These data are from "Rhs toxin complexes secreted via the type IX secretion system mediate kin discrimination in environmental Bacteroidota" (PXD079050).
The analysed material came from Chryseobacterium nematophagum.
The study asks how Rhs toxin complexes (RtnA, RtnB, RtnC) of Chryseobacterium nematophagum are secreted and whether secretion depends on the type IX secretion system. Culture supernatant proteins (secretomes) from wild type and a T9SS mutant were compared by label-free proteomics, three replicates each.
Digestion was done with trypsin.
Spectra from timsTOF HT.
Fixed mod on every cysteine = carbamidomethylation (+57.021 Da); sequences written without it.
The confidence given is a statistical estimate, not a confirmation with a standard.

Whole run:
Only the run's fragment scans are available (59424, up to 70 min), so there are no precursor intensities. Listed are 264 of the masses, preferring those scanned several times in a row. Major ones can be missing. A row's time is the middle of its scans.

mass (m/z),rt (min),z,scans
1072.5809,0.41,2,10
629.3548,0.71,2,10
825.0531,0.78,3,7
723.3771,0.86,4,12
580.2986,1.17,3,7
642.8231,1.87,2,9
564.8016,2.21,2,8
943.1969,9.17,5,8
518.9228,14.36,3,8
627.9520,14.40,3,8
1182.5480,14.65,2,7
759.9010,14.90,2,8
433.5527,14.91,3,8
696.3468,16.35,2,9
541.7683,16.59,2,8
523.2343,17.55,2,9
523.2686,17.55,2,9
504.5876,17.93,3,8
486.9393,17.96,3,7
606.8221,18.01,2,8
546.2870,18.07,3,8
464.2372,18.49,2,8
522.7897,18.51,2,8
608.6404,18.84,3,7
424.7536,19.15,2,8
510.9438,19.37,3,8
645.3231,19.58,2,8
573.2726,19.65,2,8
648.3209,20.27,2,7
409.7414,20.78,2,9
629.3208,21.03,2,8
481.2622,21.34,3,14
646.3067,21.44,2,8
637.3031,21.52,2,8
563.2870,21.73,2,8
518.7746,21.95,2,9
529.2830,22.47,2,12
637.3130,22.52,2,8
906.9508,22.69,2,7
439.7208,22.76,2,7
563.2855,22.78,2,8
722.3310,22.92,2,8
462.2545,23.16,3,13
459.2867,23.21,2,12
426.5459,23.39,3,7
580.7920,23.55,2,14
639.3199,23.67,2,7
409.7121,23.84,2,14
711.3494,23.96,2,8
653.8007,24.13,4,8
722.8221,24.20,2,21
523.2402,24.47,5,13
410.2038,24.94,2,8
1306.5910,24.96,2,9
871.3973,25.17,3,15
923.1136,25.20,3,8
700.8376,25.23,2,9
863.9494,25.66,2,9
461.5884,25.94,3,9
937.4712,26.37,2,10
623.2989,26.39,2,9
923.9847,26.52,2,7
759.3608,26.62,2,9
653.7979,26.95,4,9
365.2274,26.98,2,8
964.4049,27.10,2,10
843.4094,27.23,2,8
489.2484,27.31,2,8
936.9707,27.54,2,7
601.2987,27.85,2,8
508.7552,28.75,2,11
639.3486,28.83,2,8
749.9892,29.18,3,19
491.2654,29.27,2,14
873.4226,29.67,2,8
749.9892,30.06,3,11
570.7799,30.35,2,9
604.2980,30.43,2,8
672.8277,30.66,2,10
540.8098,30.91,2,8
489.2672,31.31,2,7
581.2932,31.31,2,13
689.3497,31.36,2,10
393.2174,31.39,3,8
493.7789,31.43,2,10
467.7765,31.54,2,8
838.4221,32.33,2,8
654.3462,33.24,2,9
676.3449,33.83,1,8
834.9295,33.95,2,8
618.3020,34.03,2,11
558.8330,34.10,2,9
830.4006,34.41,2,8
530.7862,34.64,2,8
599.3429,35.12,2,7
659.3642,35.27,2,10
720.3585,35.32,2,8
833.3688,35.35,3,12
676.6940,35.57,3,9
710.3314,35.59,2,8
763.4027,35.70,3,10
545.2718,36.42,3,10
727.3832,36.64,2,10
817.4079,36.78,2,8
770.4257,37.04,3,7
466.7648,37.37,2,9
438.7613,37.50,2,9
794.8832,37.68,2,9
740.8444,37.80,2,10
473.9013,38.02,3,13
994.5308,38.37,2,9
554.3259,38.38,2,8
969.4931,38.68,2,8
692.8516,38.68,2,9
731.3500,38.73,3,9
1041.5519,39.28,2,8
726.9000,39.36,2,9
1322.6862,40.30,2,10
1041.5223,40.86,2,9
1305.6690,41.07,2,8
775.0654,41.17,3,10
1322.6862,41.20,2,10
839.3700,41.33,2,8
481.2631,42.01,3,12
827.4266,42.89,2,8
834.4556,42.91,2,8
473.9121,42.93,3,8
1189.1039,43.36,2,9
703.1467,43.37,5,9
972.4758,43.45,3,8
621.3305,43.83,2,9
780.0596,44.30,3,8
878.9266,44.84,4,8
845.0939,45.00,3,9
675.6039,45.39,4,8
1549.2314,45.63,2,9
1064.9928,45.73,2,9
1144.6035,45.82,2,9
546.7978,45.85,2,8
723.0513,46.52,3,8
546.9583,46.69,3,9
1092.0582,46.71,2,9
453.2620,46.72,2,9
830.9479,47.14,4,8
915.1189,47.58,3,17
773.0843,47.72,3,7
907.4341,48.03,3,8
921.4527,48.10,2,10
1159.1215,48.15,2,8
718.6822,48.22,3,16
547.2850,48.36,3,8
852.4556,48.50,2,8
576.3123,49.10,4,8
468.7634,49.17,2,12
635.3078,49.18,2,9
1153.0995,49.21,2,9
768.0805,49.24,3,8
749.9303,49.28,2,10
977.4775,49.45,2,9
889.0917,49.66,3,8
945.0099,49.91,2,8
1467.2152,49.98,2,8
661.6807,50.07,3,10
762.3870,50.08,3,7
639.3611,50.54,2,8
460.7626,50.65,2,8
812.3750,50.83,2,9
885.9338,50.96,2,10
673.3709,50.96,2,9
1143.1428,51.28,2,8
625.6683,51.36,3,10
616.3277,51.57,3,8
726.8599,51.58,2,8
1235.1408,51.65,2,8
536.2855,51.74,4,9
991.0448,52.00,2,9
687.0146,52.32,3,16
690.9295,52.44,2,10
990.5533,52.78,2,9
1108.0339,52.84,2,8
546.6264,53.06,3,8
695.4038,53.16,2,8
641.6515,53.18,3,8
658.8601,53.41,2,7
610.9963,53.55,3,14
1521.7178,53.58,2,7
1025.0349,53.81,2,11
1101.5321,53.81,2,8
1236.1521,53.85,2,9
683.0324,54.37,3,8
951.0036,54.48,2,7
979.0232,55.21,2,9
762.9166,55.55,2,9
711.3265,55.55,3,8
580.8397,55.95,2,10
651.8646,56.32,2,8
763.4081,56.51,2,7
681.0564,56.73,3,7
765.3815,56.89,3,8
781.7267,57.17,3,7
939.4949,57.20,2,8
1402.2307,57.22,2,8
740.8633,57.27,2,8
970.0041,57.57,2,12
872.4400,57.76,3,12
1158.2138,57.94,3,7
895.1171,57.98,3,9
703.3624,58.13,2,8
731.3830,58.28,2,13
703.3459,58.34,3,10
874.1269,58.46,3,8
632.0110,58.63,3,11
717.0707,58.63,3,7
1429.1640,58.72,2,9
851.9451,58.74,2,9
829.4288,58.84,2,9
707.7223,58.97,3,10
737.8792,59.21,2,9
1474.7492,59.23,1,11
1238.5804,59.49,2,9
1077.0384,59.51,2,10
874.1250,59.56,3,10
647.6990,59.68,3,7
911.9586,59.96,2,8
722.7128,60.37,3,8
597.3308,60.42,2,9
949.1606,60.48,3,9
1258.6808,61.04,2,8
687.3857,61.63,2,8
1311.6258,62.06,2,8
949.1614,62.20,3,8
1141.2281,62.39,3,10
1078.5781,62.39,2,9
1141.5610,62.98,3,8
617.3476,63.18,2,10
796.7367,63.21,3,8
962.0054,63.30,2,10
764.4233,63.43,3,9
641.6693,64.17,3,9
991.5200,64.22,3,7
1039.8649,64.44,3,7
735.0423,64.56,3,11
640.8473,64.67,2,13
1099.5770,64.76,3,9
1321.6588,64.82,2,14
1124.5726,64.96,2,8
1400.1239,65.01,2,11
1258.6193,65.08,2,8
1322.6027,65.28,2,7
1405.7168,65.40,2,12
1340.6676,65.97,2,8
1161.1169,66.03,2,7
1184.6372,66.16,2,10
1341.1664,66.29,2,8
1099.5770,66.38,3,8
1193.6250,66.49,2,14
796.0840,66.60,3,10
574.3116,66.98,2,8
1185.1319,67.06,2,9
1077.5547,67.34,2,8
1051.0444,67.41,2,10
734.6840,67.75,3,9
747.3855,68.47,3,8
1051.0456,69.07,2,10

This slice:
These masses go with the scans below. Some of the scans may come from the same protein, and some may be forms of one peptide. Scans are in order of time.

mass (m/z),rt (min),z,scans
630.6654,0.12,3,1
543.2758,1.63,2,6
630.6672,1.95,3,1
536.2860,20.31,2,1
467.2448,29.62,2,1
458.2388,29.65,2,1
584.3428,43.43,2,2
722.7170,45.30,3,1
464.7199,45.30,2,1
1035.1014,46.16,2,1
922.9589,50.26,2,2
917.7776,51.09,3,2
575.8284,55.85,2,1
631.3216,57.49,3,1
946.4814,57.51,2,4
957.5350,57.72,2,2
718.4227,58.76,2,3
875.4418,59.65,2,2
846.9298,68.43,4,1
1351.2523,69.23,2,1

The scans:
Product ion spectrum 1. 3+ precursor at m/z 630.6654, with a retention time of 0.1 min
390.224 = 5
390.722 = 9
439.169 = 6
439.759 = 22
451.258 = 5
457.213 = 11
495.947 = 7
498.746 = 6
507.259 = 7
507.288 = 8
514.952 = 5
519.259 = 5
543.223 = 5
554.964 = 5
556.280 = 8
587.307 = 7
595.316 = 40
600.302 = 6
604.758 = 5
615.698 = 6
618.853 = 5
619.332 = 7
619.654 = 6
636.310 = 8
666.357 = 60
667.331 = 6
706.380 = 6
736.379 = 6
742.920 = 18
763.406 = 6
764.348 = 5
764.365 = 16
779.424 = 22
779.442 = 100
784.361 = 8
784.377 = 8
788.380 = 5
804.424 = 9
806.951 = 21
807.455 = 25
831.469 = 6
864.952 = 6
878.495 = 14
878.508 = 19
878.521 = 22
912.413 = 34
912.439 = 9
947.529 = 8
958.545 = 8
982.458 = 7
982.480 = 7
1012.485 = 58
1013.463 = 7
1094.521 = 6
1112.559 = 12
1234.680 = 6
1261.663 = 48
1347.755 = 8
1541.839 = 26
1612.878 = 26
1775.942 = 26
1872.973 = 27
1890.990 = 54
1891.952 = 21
Candidates:
  NYAGHLGAEVVIAYKER	high, 99%
Ion assignments:
| m/z | ion |
|---|---|
| 390.224 | y6²⁺ |
| 439.759 | y7²⁺ |
| 457.213 | b9²⁺ |
| 556.280 | b11²⁺ |
| 595.316 | y4 |
| 666.357 | y5 |
| 742.920 | y13²⁺ |
| 779.442 | y6 |
| 784.377 | b8 |
| 806.951 | y15²⁺ |
| 807.455 | y15²⁺ iso1 |
| 878.508 | y7 |
| 1012.485 | b10 |
| 1094.521 | b11-NH3 |
| 1234.680 | y11 |
| 1347.755 | y12 |
| 1541.839 | y14 |
| 1612.878 | y15 |
| 1775.942 | y16 |

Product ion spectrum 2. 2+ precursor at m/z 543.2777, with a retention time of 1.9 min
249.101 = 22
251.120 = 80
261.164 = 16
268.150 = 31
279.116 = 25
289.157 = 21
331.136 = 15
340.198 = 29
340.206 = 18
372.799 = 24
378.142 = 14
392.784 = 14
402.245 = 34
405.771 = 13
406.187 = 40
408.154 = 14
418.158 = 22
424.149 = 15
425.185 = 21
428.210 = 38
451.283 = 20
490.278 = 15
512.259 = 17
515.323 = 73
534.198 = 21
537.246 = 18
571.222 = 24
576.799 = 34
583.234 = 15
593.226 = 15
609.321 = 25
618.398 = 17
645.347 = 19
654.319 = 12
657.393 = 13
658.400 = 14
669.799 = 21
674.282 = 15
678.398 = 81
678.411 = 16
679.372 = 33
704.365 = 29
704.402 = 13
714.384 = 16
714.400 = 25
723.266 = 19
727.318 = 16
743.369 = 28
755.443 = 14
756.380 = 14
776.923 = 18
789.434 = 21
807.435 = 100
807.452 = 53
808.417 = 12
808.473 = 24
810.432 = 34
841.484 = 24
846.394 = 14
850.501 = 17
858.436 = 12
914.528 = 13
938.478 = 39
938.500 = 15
Candidates:
  FMEYILNR	high, 99%
Ion assignments:
| m/z | ion |
|---|---|
| 251.120 | a2 |
| 279.116 | b2 |
| 289.157 | y2 |
| 402.245 | y3 |
| 408.154 | b3 |
| 515.323 | y4 |
| 571.222 | b4 |
| 678.398 | y5 |
| 789.434 | y6-H2O |
| 807.435 | y6 |
| 938.478 | y7 |

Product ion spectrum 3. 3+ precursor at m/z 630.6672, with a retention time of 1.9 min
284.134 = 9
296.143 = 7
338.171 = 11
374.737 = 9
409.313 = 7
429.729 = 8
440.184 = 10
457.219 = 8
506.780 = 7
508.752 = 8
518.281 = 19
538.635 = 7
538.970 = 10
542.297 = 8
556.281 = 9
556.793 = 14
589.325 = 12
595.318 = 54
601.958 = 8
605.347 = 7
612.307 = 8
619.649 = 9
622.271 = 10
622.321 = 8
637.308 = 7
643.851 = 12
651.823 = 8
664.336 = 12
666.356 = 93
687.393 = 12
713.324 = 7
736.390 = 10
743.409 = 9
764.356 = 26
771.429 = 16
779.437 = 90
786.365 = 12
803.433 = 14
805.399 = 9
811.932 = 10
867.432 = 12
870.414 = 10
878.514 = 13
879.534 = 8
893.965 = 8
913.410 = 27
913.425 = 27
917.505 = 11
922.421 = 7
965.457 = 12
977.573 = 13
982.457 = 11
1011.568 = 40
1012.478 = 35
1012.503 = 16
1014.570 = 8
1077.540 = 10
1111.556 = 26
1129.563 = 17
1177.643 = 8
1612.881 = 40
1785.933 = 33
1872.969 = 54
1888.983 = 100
The same precursor as scan 1, but 2 min later. Shared peaks include scan 1's b9²⁺, b10, b11²⁺, y4, y5, y6, y7 and y15.
Candidates:
  NYAGHLGAEVVIAYKER	high, 99%
Ion assignments:
| m/z | ion |
|---|---|
| 457.219 | b9²⁺ |
| 556.281 | b11²⁺ |
| 589.325 | y10²⁺ |
| 595.318 | y4 |
| 666.356 | y5 |
| 713.324 | b7 |
| 771.429 | y14²⁺ |
| 779.437 | y6 |
| 878.514 | y7 |
| 913.410 | b9 |
| 977.573 | y8 |
| 1012.478 | b10 |
| 1111.556 | b11 |
| 1177.643 | y10 |
| 1612.881 | y15 |

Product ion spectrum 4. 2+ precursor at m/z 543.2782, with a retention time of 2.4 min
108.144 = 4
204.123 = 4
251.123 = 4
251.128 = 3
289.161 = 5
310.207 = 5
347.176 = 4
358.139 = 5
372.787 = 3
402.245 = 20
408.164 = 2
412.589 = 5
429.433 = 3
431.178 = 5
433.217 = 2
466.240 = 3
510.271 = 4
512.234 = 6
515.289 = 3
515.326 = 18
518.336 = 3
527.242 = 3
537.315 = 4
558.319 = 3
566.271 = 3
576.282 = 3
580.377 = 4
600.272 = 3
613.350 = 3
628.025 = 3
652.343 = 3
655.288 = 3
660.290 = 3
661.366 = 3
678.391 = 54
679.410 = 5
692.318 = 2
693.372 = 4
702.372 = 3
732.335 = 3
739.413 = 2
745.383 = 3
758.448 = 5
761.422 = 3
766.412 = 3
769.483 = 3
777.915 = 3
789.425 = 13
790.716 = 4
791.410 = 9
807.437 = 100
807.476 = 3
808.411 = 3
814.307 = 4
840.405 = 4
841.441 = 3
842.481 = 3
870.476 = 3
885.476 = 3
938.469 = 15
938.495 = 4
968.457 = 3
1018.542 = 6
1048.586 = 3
Same precursor as scan 2 and at about the same time. Recurring here: scan 2's b3, y2, y3, y4, y5, y6 and y7.
Candidates:
  FMEYILNR	high, 99%
Ion assignments:
| m/z | ion |
|---|---|
| 251.123 | a2 |
| 289.161 | y2 |
| 402.245 | y3 |
| 408.164 | b3 |
| 515.326 | y4 |
| 661.366 | y5-NH3 |
| 678.391 | y5 |
| 789.425 | y6-H2O |
| 807.437 | y6 |
| 938.469 | y7 |

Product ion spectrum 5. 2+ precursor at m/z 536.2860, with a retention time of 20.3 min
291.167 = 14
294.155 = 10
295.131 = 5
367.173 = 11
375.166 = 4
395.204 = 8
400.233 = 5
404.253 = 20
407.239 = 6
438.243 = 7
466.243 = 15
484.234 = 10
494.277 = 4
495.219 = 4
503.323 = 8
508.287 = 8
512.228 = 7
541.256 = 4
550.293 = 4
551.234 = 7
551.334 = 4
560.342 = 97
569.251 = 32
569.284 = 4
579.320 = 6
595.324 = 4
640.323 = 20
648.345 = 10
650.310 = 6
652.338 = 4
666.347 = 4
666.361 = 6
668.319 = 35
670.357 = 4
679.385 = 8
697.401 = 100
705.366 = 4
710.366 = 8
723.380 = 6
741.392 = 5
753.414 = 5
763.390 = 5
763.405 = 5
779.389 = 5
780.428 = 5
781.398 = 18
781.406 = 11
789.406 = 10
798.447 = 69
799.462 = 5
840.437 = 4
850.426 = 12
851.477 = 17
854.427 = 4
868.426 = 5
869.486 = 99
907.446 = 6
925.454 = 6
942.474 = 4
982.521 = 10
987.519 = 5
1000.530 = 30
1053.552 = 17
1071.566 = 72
Candidates:
  AMATHGVLSGK	high, 99%
Ion assignments:
| m/z | ion |
|---|---|
| 291.167 | y3 |
| 294.155 | internal HGV |
| 367.173 | internal ATHG |
| 375.166 | b4 |
| 395.204 | internal THGV |
| 404.253 | y4 |
| 407.239 | internal HGVL |
| 484.234 | a5 |
| 503.323 | y5 |
| 512.228 | b5 |
| 541.256 | a6 |
| 551.234 | b6-H2O |
| 560.342 | y6 |
| 569.251 | b6 |
| 640.323 | a7 |
| 650.310 | b7-H2O |
| 668.319 | b7 |
| 679.385 | y7-H2O |
| 697.401 | y7 |
| 753.414 | a8 |
| 763.390 | b8-H2O |
| 780.428 | y8-H2O |
| 781.406 | b8 |
| 798.447 | y8 |
| 840.437 | a9 |
| 850.426 | b9-H2O |
| 851.477 | y9-H2O |
| 868.426 | b9 |
| 869.486 | y9 |
| 907.446 | b10-H2O |
| 925.454 | b10 |
| 982.521 | y10-H2O |
| 1000.530 | y10 |
| 1071.566 | precursor |

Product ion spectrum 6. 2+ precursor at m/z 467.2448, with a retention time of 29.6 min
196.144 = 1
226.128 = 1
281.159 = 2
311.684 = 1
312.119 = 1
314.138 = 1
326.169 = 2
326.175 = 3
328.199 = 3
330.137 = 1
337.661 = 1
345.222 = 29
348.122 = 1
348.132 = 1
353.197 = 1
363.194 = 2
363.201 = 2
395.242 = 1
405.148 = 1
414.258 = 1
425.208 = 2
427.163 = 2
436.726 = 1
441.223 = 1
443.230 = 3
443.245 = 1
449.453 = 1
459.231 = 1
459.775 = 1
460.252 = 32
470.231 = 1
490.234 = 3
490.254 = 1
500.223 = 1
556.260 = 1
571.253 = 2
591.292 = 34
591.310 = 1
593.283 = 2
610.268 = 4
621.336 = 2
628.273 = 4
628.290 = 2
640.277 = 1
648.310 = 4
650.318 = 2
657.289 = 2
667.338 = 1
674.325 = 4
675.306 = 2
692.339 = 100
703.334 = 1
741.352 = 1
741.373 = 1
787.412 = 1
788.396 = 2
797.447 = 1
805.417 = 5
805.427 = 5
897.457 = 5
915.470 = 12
Candidates:
  QITMDGIR	high, 99%
Ion assignments:
| m/z | ion |
|---|---|
| 326.169 | b3-NH3 |
| 328.199 | y3-NH3 |
| 345.222 | y3 |
| 348.122 | internal TMD |
| 443.230 | y4-NH3 |
| 460.252 | y4 |
| 571.253 | b5-H2O |
| 591.292 | y5 |
| 628.273 | b6-H2O |
| 674.325 | y6-H2O |
| 675.306 | y6-NH3 |
| 692.339 | y6 |
| 741.352 | b7-H2O |
| 787.412 | y7-H2O |
| 788.396 | y7-NH3 |
| 805.427 | y7 |

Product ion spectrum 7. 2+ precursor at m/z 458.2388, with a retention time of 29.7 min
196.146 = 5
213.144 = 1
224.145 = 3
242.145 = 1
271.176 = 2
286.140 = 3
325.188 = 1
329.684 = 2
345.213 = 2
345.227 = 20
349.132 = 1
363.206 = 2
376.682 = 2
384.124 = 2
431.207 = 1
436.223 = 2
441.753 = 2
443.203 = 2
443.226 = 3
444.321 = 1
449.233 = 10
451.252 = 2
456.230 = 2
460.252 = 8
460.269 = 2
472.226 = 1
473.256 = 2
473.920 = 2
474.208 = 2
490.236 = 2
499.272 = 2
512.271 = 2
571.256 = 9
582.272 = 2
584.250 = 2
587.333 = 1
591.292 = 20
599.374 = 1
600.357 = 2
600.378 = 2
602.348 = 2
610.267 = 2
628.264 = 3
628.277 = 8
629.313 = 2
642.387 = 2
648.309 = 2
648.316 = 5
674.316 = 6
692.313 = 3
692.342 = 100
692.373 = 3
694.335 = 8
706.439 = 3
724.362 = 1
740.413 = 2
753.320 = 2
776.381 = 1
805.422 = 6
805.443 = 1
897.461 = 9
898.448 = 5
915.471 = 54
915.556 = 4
Candidates: not identified

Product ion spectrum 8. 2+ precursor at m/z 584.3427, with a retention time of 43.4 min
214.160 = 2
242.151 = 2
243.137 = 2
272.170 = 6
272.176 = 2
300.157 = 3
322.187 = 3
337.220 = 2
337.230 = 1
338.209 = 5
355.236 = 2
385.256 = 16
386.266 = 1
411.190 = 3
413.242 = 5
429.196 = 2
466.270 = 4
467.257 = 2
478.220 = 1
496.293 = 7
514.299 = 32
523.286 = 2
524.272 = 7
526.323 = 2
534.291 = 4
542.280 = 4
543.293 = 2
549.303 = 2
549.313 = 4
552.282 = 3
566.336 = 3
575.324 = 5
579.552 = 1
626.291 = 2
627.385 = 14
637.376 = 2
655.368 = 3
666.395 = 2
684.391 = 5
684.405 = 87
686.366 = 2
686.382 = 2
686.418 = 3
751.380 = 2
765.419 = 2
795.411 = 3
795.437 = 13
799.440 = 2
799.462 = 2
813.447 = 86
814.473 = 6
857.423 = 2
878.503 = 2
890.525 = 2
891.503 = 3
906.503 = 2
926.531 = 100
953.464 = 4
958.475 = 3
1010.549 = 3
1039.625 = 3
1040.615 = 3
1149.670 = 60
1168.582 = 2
Candidates:
  QILEGIEIPR	high, 99%
Ion assignments:
| m/z | ion |
|---|---|
| 242.151 | b2 |
| 272.170 | y2 |
| 300.157 | internal LEG |
| 337.220 | b3-H2O |
| 338.209 | b3-NH3 |
| 355.236 | b3 |
| 385.256 | y3 |
| 413.242 | internal ILEG |
| 429.196 | internal EGIE |
| 466.270 | b4-H2O |
| 467.257 | b4-NH3 |
| 496.293 | y4-H2O |
| 514.299 | y4 |
| 523.286 | b5-H2O |
| 524.272 | b5-NH3 |
| 627.385 | y5 |
| 666.395 | y6-H2O |
| 684.405 | y6 |
| 765.419 | b7-H2O |
| 795.437 | y7-H2O |
| 813.447 | y7 |
| 878.503 | b8-H2O |
| 926.531 | y8 |
| 1039.625 | y9 |

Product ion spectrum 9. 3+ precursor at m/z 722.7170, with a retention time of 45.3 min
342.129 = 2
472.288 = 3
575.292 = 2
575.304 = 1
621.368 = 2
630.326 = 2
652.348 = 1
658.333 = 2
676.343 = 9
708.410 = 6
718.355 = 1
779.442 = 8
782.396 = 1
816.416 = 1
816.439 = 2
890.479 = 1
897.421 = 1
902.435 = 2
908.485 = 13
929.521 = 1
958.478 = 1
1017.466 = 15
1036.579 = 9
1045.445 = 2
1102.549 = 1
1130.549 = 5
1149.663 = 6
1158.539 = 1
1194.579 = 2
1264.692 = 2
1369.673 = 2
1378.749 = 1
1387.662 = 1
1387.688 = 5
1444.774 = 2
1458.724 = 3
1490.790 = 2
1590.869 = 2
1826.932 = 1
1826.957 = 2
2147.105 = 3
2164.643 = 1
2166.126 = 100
Candidates:
  GRDFVTPEDIKEASYAVLR	high, 99%
Ion assignments:
| m/z | ion |
|---|---|
| 342.129 | internal PED |
| 575.292 | b5 |
| 621.368 | y5 |
| 658.333 | b6-H2O |
| 676.343 | b6 |
| 708.410 | y6 |
| 779.442 | y7 |
| 890.479 | y8-H2O |
| 902.435 | b8 |
| 908.485 | y8 |
| 1017.466 | b9 |
| 1036.579 | y9 |
| 1102.549 | a10 |
| 1130.549 | b10 |
| 1149.663 | y10 |
| 1264.692 | y11 |
| 1369.673 | b12-H2O |
| 1387.688 | b12 |
| 1458.724 | b13 |
| 1490.790 | y13 |
| 2166.126 | precursor |

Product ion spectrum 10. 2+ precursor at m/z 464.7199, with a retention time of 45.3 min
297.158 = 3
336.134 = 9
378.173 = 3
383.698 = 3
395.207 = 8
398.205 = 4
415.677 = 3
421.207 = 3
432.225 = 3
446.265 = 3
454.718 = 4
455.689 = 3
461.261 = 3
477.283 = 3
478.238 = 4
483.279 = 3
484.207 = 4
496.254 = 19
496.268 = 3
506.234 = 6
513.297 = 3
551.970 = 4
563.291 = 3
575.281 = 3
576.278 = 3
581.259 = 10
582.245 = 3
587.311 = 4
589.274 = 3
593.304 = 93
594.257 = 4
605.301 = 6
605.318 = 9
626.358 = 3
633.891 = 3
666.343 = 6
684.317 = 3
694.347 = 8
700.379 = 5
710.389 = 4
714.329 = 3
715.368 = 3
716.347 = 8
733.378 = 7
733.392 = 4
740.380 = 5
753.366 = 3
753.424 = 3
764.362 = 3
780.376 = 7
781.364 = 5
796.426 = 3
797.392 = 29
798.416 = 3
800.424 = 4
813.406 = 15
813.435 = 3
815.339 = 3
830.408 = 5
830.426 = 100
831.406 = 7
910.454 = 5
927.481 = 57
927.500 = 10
Candidates: none found

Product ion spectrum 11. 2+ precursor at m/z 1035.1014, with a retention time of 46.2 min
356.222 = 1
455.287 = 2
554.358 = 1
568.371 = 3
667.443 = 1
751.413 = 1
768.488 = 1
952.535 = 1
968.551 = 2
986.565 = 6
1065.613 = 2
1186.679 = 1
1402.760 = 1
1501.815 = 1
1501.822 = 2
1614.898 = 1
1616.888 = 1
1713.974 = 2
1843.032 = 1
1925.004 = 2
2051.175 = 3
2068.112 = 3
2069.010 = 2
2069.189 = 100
Candidates:
  LLEVIVTDSIPVKNNLSSK	fairly high, 90%
Ion assignments:
| m/z | ion |
|---|---|
| 356.222 | b3 |
| 455.287 | b4 |
| 568.371 | b5 |
| 667.443 | b6 |
| 751.413 | y14²⁺ |
| 768.488 | b7 |
| 952.535 | b9-H2O |
| 968.551 | y9-H2O |
| 986.565 | y9 |
| 1065.613 | b10-H2O |
| 1186.679 | y11 |
| 1402.760 | y13 |
| 1501.822 | y14 |
| 1614.898 | y15 |
| 1713.974 | y16 |
| 1843.032 | y17 |
| 2069.189 | precursor |

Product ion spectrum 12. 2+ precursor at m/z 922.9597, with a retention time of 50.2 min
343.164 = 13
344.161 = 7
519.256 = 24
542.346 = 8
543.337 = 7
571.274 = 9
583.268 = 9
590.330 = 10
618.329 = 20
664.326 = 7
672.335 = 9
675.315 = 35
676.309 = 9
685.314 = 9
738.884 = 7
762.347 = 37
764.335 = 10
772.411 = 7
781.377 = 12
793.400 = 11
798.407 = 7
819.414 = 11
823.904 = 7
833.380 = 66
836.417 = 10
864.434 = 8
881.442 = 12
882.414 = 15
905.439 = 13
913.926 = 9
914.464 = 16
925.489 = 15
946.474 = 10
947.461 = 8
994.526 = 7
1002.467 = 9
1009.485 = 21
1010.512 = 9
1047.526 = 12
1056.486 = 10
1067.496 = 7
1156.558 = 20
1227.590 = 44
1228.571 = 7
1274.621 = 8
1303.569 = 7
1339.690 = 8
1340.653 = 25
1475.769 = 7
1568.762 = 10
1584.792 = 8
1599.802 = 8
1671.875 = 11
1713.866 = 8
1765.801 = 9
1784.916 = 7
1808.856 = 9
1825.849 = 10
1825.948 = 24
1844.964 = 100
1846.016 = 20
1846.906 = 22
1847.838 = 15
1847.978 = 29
Candidates:
  DLNLDNLTIASPDMGGAK	fairly high, 90%
Ion assignments:
| m/z | ion |
|---|---|
| 343.164 | b3 |
| 571.274 | b5 |
| 675.315 | y7 |
| 685.314 | b6 |
| 762.347 | y8 |
| 781.377 | b7-NH3 |
| 798.407 | b7 |
| 833.380 | y9 |
| 881.442 | b8-H2O |
| 882.414 | b8-NH3 |
| 946.474 | y10 |
| 994.526 | b9-H2O |
| 1047.526 | y11 |
| 1274.621 | y13 |

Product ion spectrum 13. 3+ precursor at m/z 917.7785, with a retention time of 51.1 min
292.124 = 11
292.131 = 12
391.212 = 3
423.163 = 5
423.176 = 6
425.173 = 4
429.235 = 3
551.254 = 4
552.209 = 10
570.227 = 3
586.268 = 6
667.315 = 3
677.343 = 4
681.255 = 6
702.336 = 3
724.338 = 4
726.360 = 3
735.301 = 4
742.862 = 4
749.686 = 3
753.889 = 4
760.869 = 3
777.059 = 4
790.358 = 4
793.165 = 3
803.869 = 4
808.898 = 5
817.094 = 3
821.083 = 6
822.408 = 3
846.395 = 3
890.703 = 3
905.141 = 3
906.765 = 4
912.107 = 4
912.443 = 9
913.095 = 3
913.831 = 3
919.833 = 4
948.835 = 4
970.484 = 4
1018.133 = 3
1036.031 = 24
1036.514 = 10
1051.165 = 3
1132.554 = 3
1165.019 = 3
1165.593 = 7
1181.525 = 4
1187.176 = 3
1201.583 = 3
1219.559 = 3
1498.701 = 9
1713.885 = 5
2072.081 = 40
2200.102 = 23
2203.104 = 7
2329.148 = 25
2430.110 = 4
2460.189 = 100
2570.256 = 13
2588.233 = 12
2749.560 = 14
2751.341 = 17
Candidates:
  YQMEEPFLVVATQNPIEHEGTYR	fairly high, 90%
Ion assignments:
| m/z | ion |
|---|---|
| 292.131 | b2 |
| 423.163 | b3 |
| 552.209 | b4 |
| 681.255 | b5 |
| 777.059 | y20³⁺ |
| 912.107 | precursor-NH3³⁺ |
| 912.443 | precursor-NH3³⁺ iso1 |
| 1036.031 | y18²⁺ |
| 1219.559 | b10-NH3 |
| 1498.701 | y13-NH3 |
| 1713.885 | y15 |
| 2200.102 | y19 |
| 2329.148 | y20 |
| 2460.189 | y21 |
| 2570.256 | y22-H2O |
| 2588.233 | y22 |

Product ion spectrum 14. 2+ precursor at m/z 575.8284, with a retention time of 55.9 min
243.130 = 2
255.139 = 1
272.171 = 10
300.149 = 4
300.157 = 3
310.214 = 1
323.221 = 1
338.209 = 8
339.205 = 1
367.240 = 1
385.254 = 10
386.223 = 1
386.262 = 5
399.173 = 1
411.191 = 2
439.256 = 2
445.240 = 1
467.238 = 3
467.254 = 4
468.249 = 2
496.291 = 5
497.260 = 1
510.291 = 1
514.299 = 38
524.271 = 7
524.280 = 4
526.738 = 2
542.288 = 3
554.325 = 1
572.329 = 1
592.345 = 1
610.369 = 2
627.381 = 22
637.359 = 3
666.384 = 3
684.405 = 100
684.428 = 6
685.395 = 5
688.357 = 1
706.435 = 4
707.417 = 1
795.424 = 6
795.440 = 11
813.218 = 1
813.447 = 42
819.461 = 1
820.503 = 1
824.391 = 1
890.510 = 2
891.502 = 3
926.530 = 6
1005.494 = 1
Relative to scan 8, the neutral mass is about 17.03 Da lighter. Recurring here: scan 8's y2, y3, y4, y5, y6, y7 and y8. Shifted by that mass: that scan's b3 to 338.209.
Candidates:
  [Gln->pyro-Glu]-QILEGIEIPR	high, 99%
Ion assignments:
| m/z | ion |
|---|---|
| 272.171 | y2 |
| 300.157 | internal LEG |
| 310.214 | a3 |
| 338.209 | b3 |
| 385.254 | y3 |
| 439.256 | a4 |
| 467.254 | b4 |
| 496.291 | y4-H2O |
| 514.299 | y4 |
| 524.271 | b5 |
| 627.381 | y5 |
| 637.359 | b6 |
| 684.405 | y6 |
| 795.440 | y7-H2O |
| 813.447 | y7 |
| 926.530 | y8 |

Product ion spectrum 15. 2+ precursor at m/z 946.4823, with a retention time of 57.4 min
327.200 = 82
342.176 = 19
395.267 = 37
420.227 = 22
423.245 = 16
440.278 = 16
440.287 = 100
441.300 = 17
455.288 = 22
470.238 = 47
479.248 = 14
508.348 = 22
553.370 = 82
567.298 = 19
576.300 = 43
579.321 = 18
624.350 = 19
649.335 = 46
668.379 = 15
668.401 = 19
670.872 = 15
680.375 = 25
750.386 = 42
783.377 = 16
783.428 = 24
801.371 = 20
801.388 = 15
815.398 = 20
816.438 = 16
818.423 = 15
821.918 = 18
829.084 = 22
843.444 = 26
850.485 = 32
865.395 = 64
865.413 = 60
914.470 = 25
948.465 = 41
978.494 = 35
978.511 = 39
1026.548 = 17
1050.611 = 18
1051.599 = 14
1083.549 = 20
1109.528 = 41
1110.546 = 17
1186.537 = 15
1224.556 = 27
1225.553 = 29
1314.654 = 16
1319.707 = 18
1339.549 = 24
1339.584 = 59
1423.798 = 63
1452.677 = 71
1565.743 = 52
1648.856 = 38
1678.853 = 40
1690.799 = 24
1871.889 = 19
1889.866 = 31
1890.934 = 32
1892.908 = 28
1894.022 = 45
Candidates:
  NVILIDDMIDTAGTLCK	high, 99%
Ion assignments:
| m/z | ion |
|---|---|
| 327.200 | b3 |
| 420.227 | y3 |
| 440.287 | b4 |
| 455.288 | internal ILID |
| 553.370 | b5 |
| 649.335 | y6 |
| 668.401 | b6 |
| 750.386 | y7 |
| 783.377 | y14²⁺ |
| 783.428 | b7 |
| 865.413 | y8 |
| 914.470 | b8 |
| 978.494 | y9 |
| 1109.528 | y10 |
| 1224.556 | y11 |
| 1225.553 | y11 iso1 |
| 1314.654 | b12 |
| 1339.584 | y12 |
| 1452.677 | y13 |
| 1565.743 | y14 |
| 1678.853 | y15 |
Looks chimeric with: NLNQPLYSLGITGVFTR, 2+, precursor 947.01. Ions: b3 342.176, b4 470.238, y5 579.321, b6 680.375, y8 850.485, y13 1423.798

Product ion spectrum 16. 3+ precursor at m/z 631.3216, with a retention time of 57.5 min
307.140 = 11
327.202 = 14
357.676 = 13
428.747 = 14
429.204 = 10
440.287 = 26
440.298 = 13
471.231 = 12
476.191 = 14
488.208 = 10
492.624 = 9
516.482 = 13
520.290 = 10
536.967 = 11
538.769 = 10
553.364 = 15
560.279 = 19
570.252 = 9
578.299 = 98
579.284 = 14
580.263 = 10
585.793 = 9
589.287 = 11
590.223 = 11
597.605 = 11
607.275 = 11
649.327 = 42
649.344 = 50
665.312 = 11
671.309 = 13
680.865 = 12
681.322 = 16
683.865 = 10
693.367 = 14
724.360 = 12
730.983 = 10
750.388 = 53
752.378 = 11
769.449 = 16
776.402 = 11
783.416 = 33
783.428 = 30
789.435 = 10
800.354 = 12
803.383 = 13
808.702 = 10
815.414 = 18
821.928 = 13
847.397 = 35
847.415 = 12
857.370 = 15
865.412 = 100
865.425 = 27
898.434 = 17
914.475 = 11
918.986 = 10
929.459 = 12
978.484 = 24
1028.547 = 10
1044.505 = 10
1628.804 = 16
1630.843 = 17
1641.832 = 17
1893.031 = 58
Same neutral mass as scan 15, at another charge and at about the same time. Recurring here: scan 15's b4, b5, b7, b8, y6, y7, y8 and y9.
Candidates:
  NVILIDDMIDTAGTLCK	high, 99%
Ion assignments:
| m/z | ion |
|---|---|
| 307.140 | y2 |
| 327.202 | b3 |
| 440.287 | b4 |
| 553.364 | b5 |
| 560.279 | y5-H2O |
| 578.299 | y5 |
| 649.327 | y6 |
| 750.388 | y7 |
| 783.428 | b7 |
| 847.397 | y8-H2O |
| 865.412 | y8 |
| 914.475 | b8 |
| 978.484 | y9 |

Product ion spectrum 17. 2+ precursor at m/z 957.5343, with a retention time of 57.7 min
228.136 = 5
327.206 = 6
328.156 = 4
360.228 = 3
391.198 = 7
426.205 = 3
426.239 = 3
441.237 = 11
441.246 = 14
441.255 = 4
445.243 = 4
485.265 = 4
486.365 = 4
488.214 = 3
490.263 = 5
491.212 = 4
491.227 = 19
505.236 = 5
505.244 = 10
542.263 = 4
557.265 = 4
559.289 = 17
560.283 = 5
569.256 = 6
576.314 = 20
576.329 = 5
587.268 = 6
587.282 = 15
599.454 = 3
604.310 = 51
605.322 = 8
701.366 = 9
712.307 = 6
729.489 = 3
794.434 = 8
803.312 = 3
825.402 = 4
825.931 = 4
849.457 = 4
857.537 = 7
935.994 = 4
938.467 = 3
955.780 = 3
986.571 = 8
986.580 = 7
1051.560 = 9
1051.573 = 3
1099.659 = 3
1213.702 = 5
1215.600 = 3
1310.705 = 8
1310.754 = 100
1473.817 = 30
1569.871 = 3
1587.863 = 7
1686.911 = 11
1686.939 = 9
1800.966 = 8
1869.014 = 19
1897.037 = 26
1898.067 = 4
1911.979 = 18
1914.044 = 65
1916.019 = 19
Candidates:
  INVNYPNLEEEILIIK	high, 99%
Ion assignments:
| m/z | ion |
|---|---|
| 228.136 | b2 |
| 327.206 | b3 |
| 441.246 | b4 |
| 486.365 | y4 |
| 491.227 | internal NVNY |
| 576.314 | a5 |
| 587.282 | b5-NH3 |
| 599.454 | y5 |
| 604.310 | b5 |
| 701.366 | b6 |
| 794.434 | y13²⁺ |
| 857.537 | y7 |
| 986.580 | y8 |
| 1099.659 | y9 |
| 1213.702 | y10 |
| 1310.754 | y11 |
| 1473.817 | y12 |
| 1569.871 | y13-H2O |
| 1587.863 | y13 |
| 1686.939 | y14 |
| 1800.966 | y15 |

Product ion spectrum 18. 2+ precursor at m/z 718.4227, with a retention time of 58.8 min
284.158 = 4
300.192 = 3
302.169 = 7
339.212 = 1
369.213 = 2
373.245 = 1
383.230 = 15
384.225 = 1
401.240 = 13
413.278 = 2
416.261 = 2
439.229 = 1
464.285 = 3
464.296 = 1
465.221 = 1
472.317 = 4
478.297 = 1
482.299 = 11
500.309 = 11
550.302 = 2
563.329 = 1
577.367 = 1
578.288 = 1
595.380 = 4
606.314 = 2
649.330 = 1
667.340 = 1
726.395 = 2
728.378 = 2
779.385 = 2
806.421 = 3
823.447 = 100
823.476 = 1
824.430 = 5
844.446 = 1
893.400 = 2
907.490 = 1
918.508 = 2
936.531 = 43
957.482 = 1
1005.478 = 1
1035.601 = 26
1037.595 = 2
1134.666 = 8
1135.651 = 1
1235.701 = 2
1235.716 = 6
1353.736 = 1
Candidates:
  SITVVIPYFGLAR	high, 99%
Ion assignments:
| m/z | ion |
|---|---|
| 284.158 | b3-H2O |
| 300.192 | internal TVV |
| 302.169 | b3 |
| 373.245 | a4 |
| 383.230 | b4-H2O |
| 401.240 | b4 |
| 413.278 | internal ITVV |
| 416.261 | y4 |
| 472.317 | a5 |
| 482.299 | b5-H2O |
| 500.309 | b5 |
| 563.329 | y5 |
| 595.380 | b6-H2O |
| 726.395 | y6 |
| 806.421 | y7-NH3 |
| 823.447 | y7 |
| 936.531 | y8 |
| 1035.601 | y9 |
| 1134.666 | y10 |
| 1235.716 | y11 |

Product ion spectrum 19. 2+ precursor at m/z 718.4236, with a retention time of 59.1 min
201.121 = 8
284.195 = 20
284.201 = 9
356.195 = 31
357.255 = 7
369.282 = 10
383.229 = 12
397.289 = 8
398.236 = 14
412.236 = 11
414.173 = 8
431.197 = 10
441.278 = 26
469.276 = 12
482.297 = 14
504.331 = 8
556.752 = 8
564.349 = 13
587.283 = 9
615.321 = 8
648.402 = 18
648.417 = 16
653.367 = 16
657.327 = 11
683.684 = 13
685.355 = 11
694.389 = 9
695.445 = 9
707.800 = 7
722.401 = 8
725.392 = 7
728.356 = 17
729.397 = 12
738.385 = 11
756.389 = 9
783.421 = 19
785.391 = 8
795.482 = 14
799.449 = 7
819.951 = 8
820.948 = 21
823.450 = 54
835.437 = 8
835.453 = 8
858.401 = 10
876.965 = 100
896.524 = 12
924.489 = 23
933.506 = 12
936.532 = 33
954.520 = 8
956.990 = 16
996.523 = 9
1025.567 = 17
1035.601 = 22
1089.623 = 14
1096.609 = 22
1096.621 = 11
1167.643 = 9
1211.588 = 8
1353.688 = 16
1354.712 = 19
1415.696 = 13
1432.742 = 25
Same precursor as scan 18 and at about the same time. Shared peaks include scan 18's y7, y8 and y9.
Candidates:
  SITVVIPYFGLAR	fairly high, 90%
Ion assignments:
| m/z | ion |
|---|---|
| 201.121 | b2 |
| 383.229 | b4-H2O |
| 482.297 | b5-H2O |
| 823.450 | y7 |
| 936.532 | y8 |
| 1035.601 | y9 |
Looks chimeric with: LIGIGGAITDAAAETFYKLPK, 3+, precursor 717.07. Ions: b3 284.195, b8 695.445, y7 896.524, y8 1025.567, y9 1096.609, y10 1167.643, b15 1354.712

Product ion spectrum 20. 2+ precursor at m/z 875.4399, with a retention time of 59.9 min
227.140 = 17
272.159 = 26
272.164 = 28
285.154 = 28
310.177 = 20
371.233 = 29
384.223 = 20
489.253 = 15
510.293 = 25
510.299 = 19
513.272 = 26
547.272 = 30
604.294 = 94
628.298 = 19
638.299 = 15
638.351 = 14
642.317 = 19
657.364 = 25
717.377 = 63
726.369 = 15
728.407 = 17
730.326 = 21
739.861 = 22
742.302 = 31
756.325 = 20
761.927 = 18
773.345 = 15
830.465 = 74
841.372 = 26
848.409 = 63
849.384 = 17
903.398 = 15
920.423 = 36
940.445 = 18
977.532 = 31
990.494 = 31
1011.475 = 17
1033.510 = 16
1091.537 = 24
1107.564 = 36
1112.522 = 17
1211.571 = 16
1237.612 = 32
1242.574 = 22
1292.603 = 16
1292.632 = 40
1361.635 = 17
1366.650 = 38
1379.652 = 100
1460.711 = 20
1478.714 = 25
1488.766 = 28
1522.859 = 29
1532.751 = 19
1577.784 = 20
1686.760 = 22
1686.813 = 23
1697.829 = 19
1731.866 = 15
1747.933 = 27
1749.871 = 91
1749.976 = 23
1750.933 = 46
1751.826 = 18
Candidates:
  ANVVEEMFLIGDVEGK	high, 99%
Ion assignments:
| m/z | ion |
|---|---|
| 285.154 | b3 |
| 384.223 | b4 |
| 513.272 | b5 |
| 547.272 | y5 |
| 604.294 | y6 |
| 642.317 | b6 |
| 717.377 | y7 |
| 756.325 | b7-NH3 |
| 773.345 | b7 |
| 830.465 | y8 |
| 903.398 | b8-NH3 |
| 920.423 | b8 |
| 977.532 | y9 |
| 1033.510 | b9 |
| 1091.537 | y10-NH3 |
| 1237.612 | y11 |
| 1366.650 | y12 |
| 1749.871 | precursor |

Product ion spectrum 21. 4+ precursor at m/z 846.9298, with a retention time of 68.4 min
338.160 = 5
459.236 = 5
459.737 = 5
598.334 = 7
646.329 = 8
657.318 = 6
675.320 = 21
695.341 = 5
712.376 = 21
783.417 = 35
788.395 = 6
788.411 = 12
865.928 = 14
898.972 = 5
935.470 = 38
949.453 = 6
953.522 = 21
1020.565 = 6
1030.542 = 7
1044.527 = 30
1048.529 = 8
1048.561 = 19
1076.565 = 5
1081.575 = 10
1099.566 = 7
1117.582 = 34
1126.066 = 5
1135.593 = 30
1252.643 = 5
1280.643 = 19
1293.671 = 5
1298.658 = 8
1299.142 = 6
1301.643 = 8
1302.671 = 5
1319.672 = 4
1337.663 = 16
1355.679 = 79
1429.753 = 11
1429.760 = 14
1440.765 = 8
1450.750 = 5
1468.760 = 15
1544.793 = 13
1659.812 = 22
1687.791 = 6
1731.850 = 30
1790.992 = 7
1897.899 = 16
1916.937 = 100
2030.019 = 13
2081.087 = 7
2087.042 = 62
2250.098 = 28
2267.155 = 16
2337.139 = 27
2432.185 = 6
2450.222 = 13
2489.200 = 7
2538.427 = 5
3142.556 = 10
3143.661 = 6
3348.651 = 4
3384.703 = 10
Candidates:
  EIHASHIFLSYGIWADDKGYQGIANFLYR	high, 99%
Ion assignments:
| m/z | ion |
|---|---|
| 338.160 | b6²⁺ |
| 459.236 | b8-H2O²⁺ |
| 459.737 | b8-H2O²⁺ iso1 |
| 598.334 | y4 |
| 657.318 | b6-H2O |
| 675.320 | b6 |
| 695.341 | b18³⁺ |
| 712.376 | y5 |
| 783.417 | y6 |
| 788.411 | b7 |
| 865.928 | y15²⁺ |
| 935.470 | b8 |
| 953.522 | y8 |
| 1020.565 | a9 |
| 1030.542 | b9-H2O |
| 1048.561 | b9 |
| 1081.575 | y9 |
| 1117.582 | b10-H2O |
| 1135.593 | b10 |
| 1280.643 | b11-H2O |
| 1298.658 | b11 |
| 1299.142 | y22²⁺ |
| 1337.663 | b12-H2O |
| 1355.679 | b12 |
| 1429.760 | y12 |
| 1440.765 | a13 |
| 1450.750 | b13-H2O |
| 1468.760 | b13 |
| 1544.793 | y13 |
| 1659.812 | y14 |
| 1916.937 | y16 |
| 2030.019 | y17 |
| 2087.042 | y18 |
| 2250.098 | y19 |
| 2337.139 | y20 |
| 2432.185 | b21 |
| 2450.222 | y21 |
| 2489.200 | b22 |
| 3142.556 | y27 |
| 3384.703 | precursor |

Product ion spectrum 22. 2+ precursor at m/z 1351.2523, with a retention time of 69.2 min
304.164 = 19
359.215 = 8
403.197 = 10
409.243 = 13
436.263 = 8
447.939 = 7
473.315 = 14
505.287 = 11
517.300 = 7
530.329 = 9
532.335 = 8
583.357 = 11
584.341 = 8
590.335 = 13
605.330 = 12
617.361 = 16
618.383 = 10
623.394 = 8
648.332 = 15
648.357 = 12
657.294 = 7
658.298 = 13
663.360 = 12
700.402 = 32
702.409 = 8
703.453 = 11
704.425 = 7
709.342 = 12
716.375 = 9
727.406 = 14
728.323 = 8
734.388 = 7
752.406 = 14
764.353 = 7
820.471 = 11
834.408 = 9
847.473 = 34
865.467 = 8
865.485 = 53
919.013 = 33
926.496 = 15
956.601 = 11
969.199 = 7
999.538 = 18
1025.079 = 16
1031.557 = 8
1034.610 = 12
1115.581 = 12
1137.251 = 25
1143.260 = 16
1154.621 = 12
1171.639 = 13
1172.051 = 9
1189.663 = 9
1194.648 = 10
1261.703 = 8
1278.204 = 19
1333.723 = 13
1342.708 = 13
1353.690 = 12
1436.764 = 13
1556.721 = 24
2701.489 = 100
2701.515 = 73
Candidates:
  VFLIGSTFPPADNLLELLLMIDAAK	fairly high, 90%
Ion assignments:
| m/z | ion |
|---|---|
| 473.315 | b4 |
| 517.300 | y5 |
| 530.329 | b5 |
| 617.361 | b6 |
| 648.332 | y6 |
| 700.402 | b7-H2O |
| 847.473 | b8-H2O |
| 865.485 | b8 |
| 919.013 | y17²⁺ |
| 1171.639 | y22²⁺ |
| 2701.489 | precursor |

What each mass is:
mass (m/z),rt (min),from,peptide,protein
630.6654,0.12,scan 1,NYAGHLGAEVVIAYKER,ribose-phosphate diphosphokinase (A0A3M7TBM9)
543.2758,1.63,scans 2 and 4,FMEYILNR,Ferritin (A0A3M7TIA0)
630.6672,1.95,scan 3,NYAGHLGAEVVIAYKER,ribose-phosphate diphosphokinase (A0A3M7TBM9)
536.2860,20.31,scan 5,AMATHGVLSGK,ribose-phosphate diphosphokinase (A0A3M7TBM9)
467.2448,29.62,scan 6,QITMDGIR,MoxR family ATPase (A0A3M7LET3)
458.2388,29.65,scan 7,no label,-
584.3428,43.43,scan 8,QILEGIEIPR,MoxR family ATPase (A0A3M7LET3)
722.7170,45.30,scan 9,GRDFVTPEDIKEASYAVLR,MoxR family ATPase (A0A3M7LET3)
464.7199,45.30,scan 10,no label,-
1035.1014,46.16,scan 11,LLEVIVTDSIPVKNNLSSK,ribose-phosphate diphosphokinase (A0A3M7TBM9)
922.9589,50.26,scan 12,DLNLDNLTIASPDMGGAK,ribose-phosphate diphosphokinase (A0A3M7TBM9)
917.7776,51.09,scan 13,YQMEEPFLVVATQNPIEHEGTYR,MoxR family ATPase (A0A3M7LET3)
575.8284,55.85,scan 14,[Gln->pyro-Glu]-QILEGIEIPR,MoxR family ATPase (A0A3M7LET3)
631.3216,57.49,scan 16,NVILIDDMIDTAGTLCK,ribose-phosphate diphosphokinase (A0A3M7TBM9)
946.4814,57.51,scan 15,NVILIDDMIDTAGTLCK,ribose-phosphate diphosphokinase (A0A3M7TBM9)
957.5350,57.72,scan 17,INVNYPNLEEEILIIK,MoxR family ATPase (A0A3M7LET3)
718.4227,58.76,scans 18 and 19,SITVVIPYFGLAR,ribose-phosphate diphosphokinase (A0A3M7TBM9)
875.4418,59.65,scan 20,ANVVEEMFLIGDVEGK,ribose-phosphate diphosphokinase (A0A3M7TBM9)
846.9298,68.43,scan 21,EIHASHIFLSYGIWADDKGYQGIANFLYR,Ferritin (A0A3M7TIA0)
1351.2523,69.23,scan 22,VFLIGSTFPPADNLLELLLMIDAAK,ribose-phosphate diphosphokinase (A0A3M7TBM9)

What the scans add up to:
- Scans 1, 3, 5, 11, 12, 15, 16, 18, 19, 20 and 22: 8 peptides of ribose-phosphate diphosphokinase (D1631_02560, A0A3M7TBM9). These scans cover residues 55-79, 85-97, 158-175, 179-195, 198-230, 245-255 and 265-283 of its 312 residues.
- Scans 2, 4 and 21: 2 peptides of Ferritin (D1631_12125, A0A3M7TIA0). These scans cover residues 21-49 and 61-68 of its 183 residues.
- Scans 6, 8, 9, 13, 14 and 17: 5 peptides of MoxR family ATPase (D1632_04220, A0A3M7LET3). These scans cover residues 153-183, 196-211, 291-309 and 331-340 of its 340 residues.